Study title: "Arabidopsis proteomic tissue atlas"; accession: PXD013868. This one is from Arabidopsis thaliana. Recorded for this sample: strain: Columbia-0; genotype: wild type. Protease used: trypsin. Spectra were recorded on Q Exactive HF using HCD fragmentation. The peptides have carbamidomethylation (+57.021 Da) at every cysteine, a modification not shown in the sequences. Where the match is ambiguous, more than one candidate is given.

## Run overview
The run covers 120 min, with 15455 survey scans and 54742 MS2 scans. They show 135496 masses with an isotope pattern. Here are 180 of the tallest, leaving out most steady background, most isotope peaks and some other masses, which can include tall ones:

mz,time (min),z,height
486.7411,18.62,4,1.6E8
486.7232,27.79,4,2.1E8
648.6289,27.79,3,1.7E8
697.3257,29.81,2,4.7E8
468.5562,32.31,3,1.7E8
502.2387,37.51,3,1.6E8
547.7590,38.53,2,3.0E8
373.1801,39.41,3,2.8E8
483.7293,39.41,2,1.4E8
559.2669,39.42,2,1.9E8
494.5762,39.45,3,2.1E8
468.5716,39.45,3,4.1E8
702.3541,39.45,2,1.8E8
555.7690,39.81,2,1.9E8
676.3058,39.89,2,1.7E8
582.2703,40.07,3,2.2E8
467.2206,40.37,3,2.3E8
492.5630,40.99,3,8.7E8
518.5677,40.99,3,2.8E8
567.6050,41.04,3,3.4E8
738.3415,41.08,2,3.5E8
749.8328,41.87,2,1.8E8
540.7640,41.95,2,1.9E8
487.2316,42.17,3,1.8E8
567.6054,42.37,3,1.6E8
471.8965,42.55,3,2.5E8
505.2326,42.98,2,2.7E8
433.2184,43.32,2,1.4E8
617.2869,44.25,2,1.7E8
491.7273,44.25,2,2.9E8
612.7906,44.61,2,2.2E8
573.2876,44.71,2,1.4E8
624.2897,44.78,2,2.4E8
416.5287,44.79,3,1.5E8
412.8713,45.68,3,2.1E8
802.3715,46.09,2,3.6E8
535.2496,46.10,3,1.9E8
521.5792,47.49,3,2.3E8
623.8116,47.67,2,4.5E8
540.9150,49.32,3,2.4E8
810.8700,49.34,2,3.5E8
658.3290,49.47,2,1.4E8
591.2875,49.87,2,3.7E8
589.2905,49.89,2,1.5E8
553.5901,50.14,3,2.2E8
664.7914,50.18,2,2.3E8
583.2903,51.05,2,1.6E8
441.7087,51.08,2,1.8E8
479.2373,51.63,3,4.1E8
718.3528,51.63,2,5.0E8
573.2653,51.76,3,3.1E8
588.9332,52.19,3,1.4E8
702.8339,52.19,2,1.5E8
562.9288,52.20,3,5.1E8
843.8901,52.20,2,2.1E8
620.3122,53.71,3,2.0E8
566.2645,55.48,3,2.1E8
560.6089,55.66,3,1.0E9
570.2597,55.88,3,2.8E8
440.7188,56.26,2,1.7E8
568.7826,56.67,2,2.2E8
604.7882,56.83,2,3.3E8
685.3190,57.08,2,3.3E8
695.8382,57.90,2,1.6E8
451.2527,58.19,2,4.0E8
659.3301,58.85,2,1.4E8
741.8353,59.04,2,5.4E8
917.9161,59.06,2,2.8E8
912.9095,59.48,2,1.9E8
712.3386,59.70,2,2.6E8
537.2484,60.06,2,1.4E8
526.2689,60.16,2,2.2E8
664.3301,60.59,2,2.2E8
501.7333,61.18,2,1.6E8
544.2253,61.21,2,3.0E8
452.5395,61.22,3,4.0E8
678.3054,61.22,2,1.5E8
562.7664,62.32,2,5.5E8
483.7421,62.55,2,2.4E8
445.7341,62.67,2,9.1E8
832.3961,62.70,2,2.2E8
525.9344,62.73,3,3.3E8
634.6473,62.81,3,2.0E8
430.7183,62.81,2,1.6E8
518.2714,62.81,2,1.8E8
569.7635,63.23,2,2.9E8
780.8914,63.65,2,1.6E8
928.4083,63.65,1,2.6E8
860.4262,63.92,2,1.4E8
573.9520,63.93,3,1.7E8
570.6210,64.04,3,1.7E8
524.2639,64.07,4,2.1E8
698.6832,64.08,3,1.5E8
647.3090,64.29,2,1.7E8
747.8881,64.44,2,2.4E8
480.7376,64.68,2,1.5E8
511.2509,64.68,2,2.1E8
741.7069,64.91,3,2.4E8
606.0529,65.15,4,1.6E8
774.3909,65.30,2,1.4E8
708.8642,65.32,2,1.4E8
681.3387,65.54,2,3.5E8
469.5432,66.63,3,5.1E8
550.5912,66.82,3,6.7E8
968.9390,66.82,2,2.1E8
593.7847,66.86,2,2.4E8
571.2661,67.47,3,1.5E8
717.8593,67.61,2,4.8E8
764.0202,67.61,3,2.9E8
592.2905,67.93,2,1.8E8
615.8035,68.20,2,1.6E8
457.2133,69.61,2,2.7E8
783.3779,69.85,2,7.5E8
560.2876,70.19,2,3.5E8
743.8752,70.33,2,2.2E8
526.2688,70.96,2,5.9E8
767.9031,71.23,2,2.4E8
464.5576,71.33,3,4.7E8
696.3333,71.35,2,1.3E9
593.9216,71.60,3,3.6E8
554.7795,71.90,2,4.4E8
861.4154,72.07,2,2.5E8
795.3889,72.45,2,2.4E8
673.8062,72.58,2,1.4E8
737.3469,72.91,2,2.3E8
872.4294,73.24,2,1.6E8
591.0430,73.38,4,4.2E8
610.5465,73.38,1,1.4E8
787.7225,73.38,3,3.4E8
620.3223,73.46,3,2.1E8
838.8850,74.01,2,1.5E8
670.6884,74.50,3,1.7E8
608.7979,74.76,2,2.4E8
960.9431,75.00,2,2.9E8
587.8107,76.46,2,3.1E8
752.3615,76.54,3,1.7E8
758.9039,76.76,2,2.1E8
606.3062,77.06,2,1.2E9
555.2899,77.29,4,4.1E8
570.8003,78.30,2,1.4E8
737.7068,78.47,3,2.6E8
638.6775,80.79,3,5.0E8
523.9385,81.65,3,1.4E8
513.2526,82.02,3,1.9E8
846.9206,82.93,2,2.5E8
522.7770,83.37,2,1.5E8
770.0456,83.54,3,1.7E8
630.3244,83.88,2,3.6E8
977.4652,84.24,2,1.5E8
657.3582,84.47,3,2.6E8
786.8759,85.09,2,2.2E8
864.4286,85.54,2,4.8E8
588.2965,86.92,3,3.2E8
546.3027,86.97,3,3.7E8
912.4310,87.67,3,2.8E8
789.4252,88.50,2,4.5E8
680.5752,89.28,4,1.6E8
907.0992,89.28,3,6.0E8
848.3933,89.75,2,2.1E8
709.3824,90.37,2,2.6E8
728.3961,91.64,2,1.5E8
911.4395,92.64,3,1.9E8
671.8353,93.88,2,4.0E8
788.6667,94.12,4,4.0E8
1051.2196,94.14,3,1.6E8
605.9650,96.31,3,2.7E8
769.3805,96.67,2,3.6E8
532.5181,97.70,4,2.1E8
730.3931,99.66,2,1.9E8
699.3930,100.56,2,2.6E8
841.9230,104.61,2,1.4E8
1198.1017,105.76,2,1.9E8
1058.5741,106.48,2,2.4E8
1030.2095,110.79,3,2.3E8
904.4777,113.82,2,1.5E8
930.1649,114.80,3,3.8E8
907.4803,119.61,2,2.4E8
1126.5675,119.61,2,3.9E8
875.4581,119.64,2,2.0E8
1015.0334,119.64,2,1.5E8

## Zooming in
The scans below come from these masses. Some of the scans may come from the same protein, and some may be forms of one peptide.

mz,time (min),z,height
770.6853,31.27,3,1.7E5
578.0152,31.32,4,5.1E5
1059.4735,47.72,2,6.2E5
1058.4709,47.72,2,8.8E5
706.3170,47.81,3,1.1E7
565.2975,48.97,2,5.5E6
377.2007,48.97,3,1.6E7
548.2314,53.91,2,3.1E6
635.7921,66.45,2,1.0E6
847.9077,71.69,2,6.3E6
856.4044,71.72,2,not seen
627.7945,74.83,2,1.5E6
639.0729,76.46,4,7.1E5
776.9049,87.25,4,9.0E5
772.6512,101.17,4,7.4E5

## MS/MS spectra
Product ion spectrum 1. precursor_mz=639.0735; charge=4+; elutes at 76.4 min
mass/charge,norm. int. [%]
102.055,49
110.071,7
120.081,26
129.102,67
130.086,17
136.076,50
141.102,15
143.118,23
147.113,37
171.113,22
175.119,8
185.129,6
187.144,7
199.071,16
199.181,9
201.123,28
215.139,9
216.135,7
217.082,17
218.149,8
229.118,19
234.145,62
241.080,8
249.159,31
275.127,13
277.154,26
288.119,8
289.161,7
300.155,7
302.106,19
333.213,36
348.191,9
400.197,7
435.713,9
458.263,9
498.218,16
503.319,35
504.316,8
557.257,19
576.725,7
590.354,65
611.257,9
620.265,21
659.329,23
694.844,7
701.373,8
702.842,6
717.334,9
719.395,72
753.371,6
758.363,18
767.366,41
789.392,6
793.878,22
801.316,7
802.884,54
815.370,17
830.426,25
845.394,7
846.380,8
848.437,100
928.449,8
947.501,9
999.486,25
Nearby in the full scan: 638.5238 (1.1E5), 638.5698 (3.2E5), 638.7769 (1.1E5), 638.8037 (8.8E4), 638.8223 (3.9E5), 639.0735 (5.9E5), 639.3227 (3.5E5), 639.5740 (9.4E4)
Top candidate: KLTDSGDEKETISEAVEESGLVSK isolated at M+2 (prob. 0.99)
Annotated peaks: 102.055 imm E, 129.102 y1-H2O, 130.086 y1-NH3, 143.118 internal-AV-CO, 147.113 y1, 171.113 internal-AV, 199.071 internal-TD-H2O, 201.123 internal-IS, 215.139 y4-NH3 2+, 216.135 y2-H2O, 217.082 internal-TD, 229.118 internal-VE, 234.145 y2, 288.119 internal-SEA, 300.155 internal-EAV, 333.213 y3, 458.263 b4, 503.319 y5, 590.354 y6, 659.329 b12 2+, 701.373 y7-H2O, 702.842 b13 2+, 717.334 b7, 719.395 y7, 758.363 b14-H2O 2+, 767.366 b14 2+, 789.392 y15 2+, 793.878 b15-H2O 2+, 802.884 b15 2+, 830.426 y8-H2O, 846.380 b8, 848.437 y8, 947.501 y9

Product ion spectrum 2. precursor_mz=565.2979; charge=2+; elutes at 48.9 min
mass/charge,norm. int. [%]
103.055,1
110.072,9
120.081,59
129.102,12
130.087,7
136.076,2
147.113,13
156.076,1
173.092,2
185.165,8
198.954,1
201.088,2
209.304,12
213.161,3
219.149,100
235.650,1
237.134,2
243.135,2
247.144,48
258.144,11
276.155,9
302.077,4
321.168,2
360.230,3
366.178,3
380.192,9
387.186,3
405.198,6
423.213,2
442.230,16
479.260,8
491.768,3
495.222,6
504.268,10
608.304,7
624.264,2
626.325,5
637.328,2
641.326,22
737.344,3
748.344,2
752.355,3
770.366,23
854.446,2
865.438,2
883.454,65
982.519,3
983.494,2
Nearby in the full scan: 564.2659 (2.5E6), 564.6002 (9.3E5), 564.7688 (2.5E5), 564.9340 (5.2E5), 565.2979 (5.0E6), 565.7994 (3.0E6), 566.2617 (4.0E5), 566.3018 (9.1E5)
Top candidate: FVLEHVEEK (prob. 0.99)
Annotated peaks: 110.072 imm H, 120.081 imm F, 129.102 y1-H2O, 130.087 y1-NH3, 147.113 y1, 185.165 internal-VL-CO, 213.161 internal-VL, 219.149 a2, 237.134 internal-HV, 243.135 internal-LE, 247.144 b2, 258.144 y2-H2O, 276.155 y2, 321.168 y5 2+, 360.230 b3, 366.178 internal-EHV, 380.192 internal-LEH, 387.186 y3-H2O, 405.198 y3, 442.230 y7 2+, 479.260 internal-VLEH, 491.768 y8 2+, 495.222 internal-EHVE, 504.268 y4, 626.325 b5, 641.326 y5, 752.355 y6-H2O, 770.366 y6, 854.446 b7, 865.438 y7-H2O, 883.454 y7, 982.519 y8, 983.494 b8

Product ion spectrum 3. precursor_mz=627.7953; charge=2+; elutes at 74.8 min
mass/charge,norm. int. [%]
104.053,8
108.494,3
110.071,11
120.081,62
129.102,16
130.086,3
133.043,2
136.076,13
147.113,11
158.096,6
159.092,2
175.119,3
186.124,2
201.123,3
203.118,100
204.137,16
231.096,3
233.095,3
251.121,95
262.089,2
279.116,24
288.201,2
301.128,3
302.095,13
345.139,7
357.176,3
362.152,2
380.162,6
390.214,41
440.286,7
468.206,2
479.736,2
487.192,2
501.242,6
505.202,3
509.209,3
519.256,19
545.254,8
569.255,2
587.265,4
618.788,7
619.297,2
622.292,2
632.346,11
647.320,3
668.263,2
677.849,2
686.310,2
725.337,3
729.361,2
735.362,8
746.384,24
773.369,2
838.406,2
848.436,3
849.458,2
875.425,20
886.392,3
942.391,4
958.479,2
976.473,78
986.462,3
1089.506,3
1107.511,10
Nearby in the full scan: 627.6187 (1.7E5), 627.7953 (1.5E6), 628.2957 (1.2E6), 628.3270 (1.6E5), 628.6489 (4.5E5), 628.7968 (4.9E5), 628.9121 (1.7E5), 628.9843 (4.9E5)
Top candidate: FMTENLEWGK (prob. 0.99)
Annotated peaks: 104.053 imm M, 120.081 imm F, 129.102 y1-H2O, 130.086 y1-NH3, 147.113 y1, 159.092 imm W, 186.124 y2-H2O, 204.137 y2, 231.096 internal-TE, 233.095 internal-MT, 251.121 a2, 279.116 b2, 345.139 internal-TEN, 357.176 internal-ENL, 362.152 b3-H2O, 380.162 b3, 390.214 y3, 479.736 y8-H2O 2+, 501.242 y4-H2O, 509.209 b4, 519.256 y4, 545.254 y9-H2O 2+, 618.788 p-H2O 2+, 632.346 y5, 729.361 y6-NH3, 746.384 y6, 875.425 y7, 976.473 y8, 1089.506 y9-H2O, 1107.511 y9

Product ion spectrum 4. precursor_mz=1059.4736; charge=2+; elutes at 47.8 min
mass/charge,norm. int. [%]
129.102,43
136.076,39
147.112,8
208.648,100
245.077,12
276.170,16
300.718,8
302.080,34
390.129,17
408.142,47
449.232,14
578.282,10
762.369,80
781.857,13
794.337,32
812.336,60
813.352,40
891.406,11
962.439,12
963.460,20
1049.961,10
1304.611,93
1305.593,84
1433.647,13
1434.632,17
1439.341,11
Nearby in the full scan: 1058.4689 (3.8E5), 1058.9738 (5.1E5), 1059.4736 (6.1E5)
Top candidate: EDYFKEPSSAAEPSESSQK isolated at M+2 (prob. 0.99)
Annotated peaks: 129.102 y1-H2O, 136.076 imm Y, 147.112 y1, 245.077 b2, 276.170 internal-FK, 390.129 b3-H2O, 408.142 b3, 449.232 y4, 578.282 y5, 762.369 y7, 794.337 b6-H2O, 812.336 b6, 891.406 y8, 962.439 y9, 1049.961 p-NH3 2+, 1304.611 y13, 1433.647 y14, 1434.632 b13-NH3

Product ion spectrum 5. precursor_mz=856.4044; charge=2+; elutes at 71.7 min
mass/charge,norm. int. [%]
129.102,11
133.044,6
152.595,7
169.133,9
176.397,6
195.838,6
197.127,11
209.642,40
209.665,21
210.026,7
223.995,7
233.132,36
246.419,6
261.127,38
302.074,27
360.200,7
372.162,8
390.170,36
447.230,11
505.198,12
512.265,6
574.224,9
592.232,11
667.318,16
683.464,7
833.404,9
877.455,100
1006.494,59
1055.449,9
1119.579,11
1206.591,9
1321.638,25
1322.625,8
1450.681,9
Top candidate: M[+15.9949]LEDSIEPIGYSANR isolated at M+1 (prob. 0.99)
Annotated peaks: 197.127 b2-CH4SO, 233.132 a2, 261.127 b2, 360.200 y3, 372.162 b3-H2O, 390.170 b3, 447.230 y4, 505.198 b4, 574.224 b5-H2O, 592.232 b5, 667.318 y6, 877.455 y8, 1006.494 y9, 1119.579 y10, 1321.638 y12, 1450.681 y13

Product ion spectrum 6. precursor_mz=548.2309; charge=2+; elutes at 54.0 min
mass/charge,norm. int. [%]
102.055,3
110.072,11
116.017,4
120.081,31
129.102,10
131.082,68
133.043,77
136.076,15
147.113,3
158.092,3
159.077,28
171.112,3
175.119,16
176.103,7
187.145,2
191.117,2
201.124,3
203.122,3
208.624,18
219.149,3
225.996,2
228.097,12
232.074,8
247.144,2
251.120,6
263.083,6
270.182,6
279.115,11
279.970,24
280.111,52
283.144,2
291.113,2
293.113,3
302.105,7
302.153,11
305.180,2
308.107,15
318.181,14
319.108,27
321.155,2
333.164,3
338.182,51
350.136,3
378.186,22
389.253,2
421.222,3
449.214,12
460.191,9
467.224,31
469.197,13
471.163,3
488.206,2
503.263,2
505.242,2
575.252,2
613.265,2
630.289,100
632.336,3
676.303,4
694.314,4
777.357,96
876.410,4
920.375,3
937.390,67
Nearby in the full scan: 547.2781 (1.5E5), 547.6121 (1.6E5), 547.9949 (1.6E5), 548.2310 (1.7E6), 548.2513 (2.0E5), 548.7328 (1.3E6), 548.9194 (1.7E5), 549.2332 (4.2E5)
Top candidate: SACFYEYR (prob. 0.99)
Annotated peaks: 102.055 imm E, 120.081 imm F, 131.082 a2, 133.043 imm C(cam), 136.076 imm Y, 158.092 y1-NH3, 159.077 b2, 175.119 y1, 232.074 internal-AC, 280.111 internal-CF-CO, 291.113 a3, 293.113 internal-YE, 308.107 internal-CF, 319.108 b3, 321.155 y2-NH3, 338.182 y2, 449.214 y3-H2O, 460.191 y6-H2O 2+, 467.224 y3, 469.197 y6 2+, 613.265 y4-NH3, 630.289 y4, 777.357 y5, 937.390 y6

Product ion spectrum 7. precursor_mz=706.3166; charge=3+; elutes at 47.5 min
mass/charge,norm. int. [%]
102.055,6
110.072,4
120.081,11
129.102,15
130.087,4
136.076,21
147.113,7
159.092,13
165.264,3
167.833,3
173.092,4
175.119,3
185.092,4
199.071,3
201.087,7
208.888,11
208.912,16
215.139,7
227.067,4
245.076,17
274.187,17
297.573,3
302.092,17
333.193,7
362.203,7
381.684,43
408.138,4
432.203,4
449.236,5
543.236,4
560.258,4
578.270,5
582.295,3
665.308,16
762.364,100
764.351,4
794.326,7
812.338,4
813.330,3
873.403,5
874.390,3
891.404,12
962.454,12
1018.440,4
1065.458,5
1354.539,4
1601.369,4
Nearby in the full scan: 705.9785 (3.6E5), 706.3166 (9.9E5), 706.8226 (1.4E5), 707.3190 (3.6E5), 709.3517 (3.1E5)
Top candidate: EDYFKEPSSAAEPSESSQK isolated at M+1 (prob. 0.99)
Annotated peaks: 102.055 a1, 120.081 imm F, 129.102 y1-H2O, 130.087 y1-NH3, 136.076 imm Y, 147.113 y1, 173.092 y3-NH3 2+, 185.092 internal-PS, 201.087 internal-AE, 227.067 b2-H2O, 245.076 b2, 362.203 y3, 381.684 y7 2+, 408.138 b3, 432.203 y4-NH3, 449.236 y4, 578.270 y5, 665.308 y6, 762.364 y7, 794.326 b6-H2O, 812.338 b6, 873.403 y8-H2O, 891.404 y8, 962.454 y9, 1065.458 b9-H2O

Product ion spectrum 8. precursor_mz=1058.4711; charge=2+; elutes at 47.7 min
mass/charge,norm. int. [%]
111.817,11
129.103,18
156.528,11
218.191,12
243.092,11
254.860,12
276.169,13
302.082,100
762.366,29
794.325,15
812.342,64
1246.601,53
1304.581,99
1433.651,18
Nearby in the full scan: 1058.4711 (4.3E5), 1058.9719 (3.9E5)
Top candidate: EDYFKEPSSAAEPSESSQK (prob. 0.60); alternatively something else (prob. 0.40)
Annotated peaks: 129.103 y1-H2O, 276.169 internal-FK, 762.366 y7, 794.325 b6-H2O, 812.342 b6, 1304.581 y13, 1433.651 y14

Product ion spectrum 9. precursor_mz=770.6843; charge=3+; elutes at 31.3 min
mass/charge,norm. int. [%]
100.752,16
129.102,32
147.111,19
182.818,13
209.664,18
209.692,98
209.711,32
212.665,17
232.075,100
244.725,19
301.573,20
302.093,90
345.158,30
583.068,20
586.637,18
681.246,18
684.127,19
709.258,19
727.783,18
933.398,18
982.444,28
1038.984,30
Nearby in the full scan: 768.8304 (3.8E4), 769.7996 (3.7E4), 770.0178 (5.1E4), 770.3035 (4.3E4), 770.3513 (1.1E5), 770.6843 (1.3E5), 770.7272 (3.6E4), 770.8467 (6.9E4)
Top candidate: ACLVDDRQDTDAEEENKTAK isolated at M+2 (prob. 0.60); alternatively something else (prob. 0.40)
Annotated peaks: 129.102 y1-H2O, 147.111 y1, 232.075 b2, 345.158 b3, 982.444 y17 2+, 1038.984 y18 2+

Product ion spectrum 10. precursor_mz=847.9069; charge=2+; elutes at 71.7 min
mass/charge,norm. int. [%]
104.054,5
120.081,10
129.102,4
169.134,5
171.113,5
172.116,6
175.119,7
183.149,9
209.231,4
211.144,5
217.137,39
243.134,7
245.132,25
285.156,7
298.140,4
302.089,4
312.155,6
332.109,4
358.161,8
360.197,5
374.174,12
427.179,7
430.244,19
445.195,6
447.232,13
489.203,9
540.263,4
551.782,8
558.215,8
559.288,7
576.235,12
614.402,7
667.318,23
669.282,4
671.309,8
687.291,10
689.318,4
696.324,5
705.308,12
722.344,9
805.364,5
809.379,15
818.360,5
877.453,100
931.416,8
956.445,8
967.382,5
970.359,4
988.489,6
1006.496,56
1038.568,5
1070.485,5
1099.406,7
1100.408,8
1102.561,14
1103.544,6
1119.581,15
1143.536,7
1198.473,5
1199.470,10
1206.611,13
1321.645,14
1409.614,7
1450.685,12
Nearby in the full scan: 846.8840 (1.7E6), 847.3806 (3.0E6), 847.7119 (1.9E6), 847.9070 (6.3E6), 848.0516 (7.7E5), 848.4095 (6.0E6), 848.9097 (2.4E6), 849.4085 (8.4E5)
Top candidate: MLEDSIEPIGYSANR (prob. 0.99)
Annotated peaks: 104.054 imm M, 171.113 internal-IG, 175.119 y1, 183.149 internal-PI-CO, 211.144 internal-PI, 217.137 a2, 243.134 internal-LE, 245.132 b2, 332.109 internal-EDS, 358.161 internal-LED, 360.197 y3, 374.174 b3, 445.195 internal-LEDS, 447.232 y4, 489.203 b4, 551.782 y10-NH3 2+, 576.235 b5, 667.318 y6, 671.309 b6-H2O, 689.318 b6, 818.360 b7, 877.453 y8, 988.489 y9-H2O, 1006.496 y9, 1102.561 y10-NH3, 1119.581 y10, 1206.611 y11, 1321.645 y12, 1450.685 y13

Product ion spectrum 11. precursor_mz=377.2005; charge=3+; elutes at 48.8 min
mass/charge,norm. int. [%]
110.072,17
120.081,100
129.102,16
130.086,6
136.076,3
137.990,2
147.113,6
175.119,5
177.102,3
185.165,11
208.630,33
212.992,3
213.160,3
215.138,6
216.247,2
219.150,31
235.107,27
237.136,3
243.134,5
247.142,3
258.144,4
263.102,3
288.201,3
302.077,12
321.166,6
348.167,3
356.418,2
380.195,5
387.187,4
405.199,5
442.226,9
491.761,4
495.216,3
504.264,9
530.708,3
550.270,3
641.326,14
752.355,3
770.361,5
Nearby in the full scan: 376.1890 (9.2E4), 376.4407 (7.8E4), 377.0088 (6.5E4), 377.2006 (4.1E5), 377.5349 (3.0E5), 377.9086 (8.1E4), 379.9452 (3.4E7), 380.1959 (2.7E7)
The same neutral mass as scan 2, at another charge and at about the same time. Recurring here: that scan's y1, y3, y4, y5, y5 2+, y6, y7 2+ and y8 2+.
Top candidate: FVLEHVEEK (prob. 0.99)
Annotated peaks: 110.072 imm H, 120.081 imm F, 129.102 y1-H2O, 130.086 y1-NH3, 147.113 y1, 185.165 internal-VL-CO, 213.160 internal-VL, 215.138 internal-LE-CO, 219.150 a2, 243.134 internal-LE, 247.142 b2, 258.144 y2-H2O, 321.166 y5 2+, 387.187 y3-H2O, 405.199 y3, 442.226 y7 2+, 491.761 y8 2+, 495.216 internal-EHVE, 504.264 y4, 641.326 y5, 752.355 y6-H2O, 770.361 y6

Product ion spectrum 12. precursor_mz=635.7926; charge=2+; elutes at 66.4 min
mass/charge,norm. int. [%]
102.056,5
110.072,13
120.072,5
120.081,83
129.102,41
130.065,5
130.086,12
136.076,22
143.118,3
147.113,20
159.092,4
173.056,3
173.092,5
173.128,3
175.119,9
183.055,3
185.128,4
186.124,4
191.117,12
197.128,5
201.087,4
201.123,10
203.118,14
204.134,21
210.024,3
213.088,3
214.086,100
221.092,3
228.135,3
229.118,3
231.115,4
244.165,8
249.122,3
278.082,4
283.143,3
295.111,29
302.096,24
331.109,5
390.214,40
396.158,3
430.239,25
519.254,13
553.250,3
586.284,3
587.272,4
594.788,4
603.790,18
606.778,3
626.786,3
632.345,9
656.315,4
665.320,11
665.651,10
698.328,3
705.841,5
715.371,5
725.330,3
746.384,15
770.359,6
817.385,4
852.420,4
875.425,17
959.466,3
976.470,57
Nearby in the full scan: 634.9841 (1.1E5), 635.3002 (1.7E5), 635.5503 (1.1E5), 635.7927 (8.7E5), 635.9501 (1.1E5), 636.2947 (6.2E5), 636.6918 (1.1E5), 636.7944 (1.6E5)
Against scan 3, this peptide measures about 15.99 Da heavier. Shared peaks include that scan's y1, y2, y3, y4, y5, y6, y7 and y8. Moved by the same mass: scan 3's b2 to 295.111, b3 to 396.158.
Top candidate: FM[+15.9949]TENLEWGK (prob. 0.99)
Annotated peaks: 102.056 imm E, 120.081 imm F, 129.102 y1-H2O, 130.086 y1-NH3, 147.113 y1, 159.092 imm W, 186.124 y2-H2O, 204.134 y2, 228.135 internal-NL, 231.115 b2-CH4SO, 295.111 b2, 390.214 y3, 396.158 b3, 519.254 y4, 553.250 y9-H2O 2+, 603.790 p-CH4SO 2+, 626.786 p-H2O 2+, 632.345 y5, 746.384 y6, 875.425 y7, 976.470 y8

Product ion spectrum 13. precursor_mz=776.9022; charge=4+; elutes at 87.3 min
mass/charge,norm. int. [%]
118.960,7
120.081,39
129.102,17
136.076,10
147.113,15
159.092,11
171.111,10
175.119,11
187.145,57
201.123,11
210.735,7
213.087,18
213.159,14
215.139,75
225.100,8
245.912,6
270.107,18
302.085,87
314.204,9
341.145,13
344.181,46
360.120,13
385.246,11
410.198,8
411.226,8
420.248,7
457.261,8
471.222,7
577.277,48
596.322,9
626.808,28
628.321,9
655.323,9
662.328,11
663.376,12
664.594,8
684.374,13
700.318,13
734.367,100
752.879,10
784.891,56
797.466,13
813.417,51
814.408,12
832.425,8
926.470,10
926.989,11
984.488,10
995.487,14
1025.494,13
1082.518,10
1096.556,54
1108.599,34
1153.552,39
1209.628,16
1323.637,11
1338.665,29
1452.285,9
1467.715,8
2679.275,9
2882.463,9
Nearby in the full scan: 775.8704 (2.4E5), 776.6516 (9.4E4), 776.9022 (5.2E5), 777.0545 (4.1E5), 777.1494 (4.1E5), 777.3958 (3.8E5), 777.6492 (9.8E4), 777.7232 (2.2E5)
Top candidate: VRGEEEIPDGAVAVLTPDM[+15.9949]PDVLSHVSVR isolated at M+1 (prob. 0.99)
Annotated peaks: 120.081 b2-NH3 2+, 171.111 internal-AV, 175.119 y1, 187.145 internal-LT-CO, 201.123 internal-LS, 213.087 internal-PD, 213.159 internal-VL, 215.139 internal-LT, 225.100 internal-SH, 270.107 internal-PDG, 314.204 internal-VLT, 341.145 internal-PDGA, 360.120 internal-PDM[+15.9949], 385.246 internal-AVLT, 577.277 b11 2+, 626.808 b12 2+, 628.321 y11 2+, 662.328 b13 2+, 684.374 y6, 700.318 b6, 734.367 y13 2+, 784.891 y14 2+, 797.466 y7, 813.417 b7, 832.425 y15-H2O 2+, 926.470 y17 2+, 1025.494 b9, 1082.518 b10, 1108.599 y10, 1153.552 b11, 1323.637 b13, 1467.715 y13

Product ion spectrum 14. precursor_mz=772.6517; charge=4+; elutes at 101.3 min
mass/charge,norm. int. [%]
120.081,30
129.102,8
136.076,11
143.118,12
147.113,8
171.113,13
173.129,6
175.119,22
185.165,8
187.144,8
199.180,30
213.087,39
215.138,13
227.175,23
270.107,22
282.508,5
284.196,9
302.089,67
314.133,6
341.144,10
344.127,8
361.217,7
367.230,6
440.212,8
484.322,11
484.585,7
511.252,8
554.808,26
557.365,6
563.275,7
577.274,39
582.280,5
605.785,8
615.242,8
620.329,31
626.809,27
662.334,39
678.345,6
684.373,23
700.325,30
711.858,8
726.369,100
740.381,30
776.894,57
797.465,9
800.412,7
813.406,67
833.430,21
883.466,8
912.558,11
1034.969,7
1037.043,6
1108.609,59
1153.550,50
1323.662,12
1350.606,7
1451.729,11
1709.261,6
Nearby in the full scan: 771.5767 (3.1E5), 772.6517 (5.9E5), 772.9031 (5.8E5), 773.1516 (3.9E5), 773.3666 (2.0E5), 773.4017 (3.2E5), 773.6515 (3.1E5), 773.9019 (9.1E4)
Top candidate: VRGEEEIPDGAVAVLTPDMPDVLSHVSVR (prob. 0.99)
Annotated peaks: 120.081 b2-NH3 2+, 143.118 internal-AV-CO, 171.113 internal-AV, 175.119 y1, 187.144 internal-LT-CO, 213.087 internal-PD, 215.138 internal-LT, 270.107 internal-PDG, 284.196 internal-AVL, 314.133 internal-TPD, 341.144 internal-PDGA, 344.127 internal-PDM, 361.217 y3, 440.212 internal-PDGAV, 484.585 y13 3+, 511.252 internal-PDGAVA, 554.808 y10 2+, 577.274 b11 2+, 620.329 y11 2+, 626.809 b12 2+, 662.334 b13 2+, 684.373 y6, 700.325 b6, 711.858 b14 2+, 726.369 y13 2+, 776.894 y14 2+, 797.465 y7, 813.406 b7, 833.430 y15 2+, 1108.609 y10, 1153.550 b11, 1323.662 b13, 1451.729 y13

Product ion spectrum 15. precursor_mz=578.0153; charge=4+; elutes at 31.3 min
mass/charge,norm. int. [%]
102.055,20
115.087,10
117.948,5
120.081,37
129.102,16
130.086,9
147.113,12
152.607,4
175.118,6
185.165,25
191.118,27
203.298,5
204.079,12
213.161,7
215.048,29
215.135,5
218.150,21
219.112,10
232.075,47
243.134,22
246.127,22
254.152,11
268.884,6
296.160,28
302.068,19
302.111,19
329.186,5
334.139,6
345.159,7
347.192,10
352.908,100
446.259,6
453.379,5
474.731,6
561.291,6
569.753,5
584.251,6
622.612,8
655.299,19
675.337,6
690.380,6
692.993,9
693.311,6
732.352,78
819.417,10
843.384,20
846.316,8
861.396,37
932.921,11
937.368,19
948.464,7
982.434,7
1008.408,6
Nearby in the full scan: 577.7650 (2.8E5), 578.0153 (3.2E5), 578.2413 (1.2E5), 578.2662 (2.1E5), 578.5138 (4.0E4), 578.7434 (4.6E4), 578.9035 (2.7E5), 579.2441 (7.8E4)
Top candidate: ACLVDDRQDTDAEEENKTAK isolated at M+1 (prob. 0.90)
Annotated peaks: 102.055 imm E, 129.102 y1-H2O, 130.086 y1-NH3, 147.113 y1, 204.079 a2, 218.150 y2, 232.075 b2, 345.159 b3, 474.731 y8 2+, 655.299 y17 3+, 690.380 y6, 692.993 y18 3+, 819.417 y7, 948.464 y8

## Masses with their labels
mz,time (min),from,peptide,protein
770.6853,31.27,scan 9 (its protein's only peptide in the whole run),ACLVDDRQDTDAEEENKTAK isolated at M+2 (uncertain),"Uncharacterized protein F14F8_60 (Q9LFV8), if the peptide is right (rests on one peptide)"
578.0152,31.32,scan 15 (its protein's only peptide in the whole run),ACLVDDRQDTDAEEENKTAK isolated at M+1,Uncharacterized protein F14F8_60 (Q9LFV8) (rests on one peptide)
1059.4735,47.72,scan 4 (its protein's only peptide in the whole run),EDYFKEPSSAAEPSESSQK isolated at M+2,TCP22 (rests on one peptide)
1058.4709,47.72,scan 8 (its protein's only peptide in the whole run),EDYFKEPSSAAEPSESSQK (uncertain),"TCP22, if the peptide is right (rests on one peptide)"
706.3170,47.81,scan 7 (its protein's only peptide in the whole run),EDYFKEPSSAAEPSESSQK isolated at M+1,TCP22 (rests on one peptide)
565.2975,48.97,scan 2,FVLEHVEEK,GWD1
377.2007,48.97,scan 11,FVLEHVEEK,GWD1
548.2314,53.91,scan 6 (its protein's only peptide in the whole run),SACFYEYR,PME31 (rests on one peptide)
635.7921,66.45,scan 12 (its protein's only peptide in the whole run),FM[+15.9949]TENLEWGK,Transcriptional regulator ATRX-like protein (F4IWH1) (rests on one peptide)
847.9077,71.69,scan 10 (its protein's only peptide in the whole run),MLEDSIEPIGYSANR,Uncharacterized protein F14F8_60 (Q9LFV8) (rests on one peptide)
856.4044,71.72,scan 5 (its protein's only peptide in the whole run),M[+15.9949]LEDSIEPIGYSANR isolated at M+1,Uncharacterized protein F14F8_60 (Q9LFV8) (rests on one peptide)
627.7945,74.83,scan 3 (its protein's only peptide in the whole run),FMTENLEWGK,Transcriptional regulator ATRX-like protein (F4IWH1) (rests on one peptide)
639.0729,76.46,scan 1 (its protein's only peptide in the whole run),KLTDSGDEKETISEAVEESGLVSK isolated at M+2,MZA15.26 (rests on one peptide)
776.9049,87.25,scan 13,VRGEEEIPDGAVAVLTPDM[+15.9949]PDVLSHVSVR isolated at M+1,GWD1
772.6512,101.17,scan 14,VRGEEEIPDGAVAVLTPDMPDVLSHVSVR,GWD1

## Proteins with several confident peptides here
- Scans 2, 11, 13 and 14: 2 peptides of Alpha-glucan water dikinase 1, chloroplastic (GWD1, Q9SAC6). These scans cover residues 753-761 and 980-1008 of its 1399 residues.
- Scans 5, 10 and 15: 2 peptides of Uncharacterized protein F14F8_60 (F14F8_60, Q9LFV8). These scans cover residues 597-616 and 1390-1404 of its 2163 residues. Scan 9 may belong here too.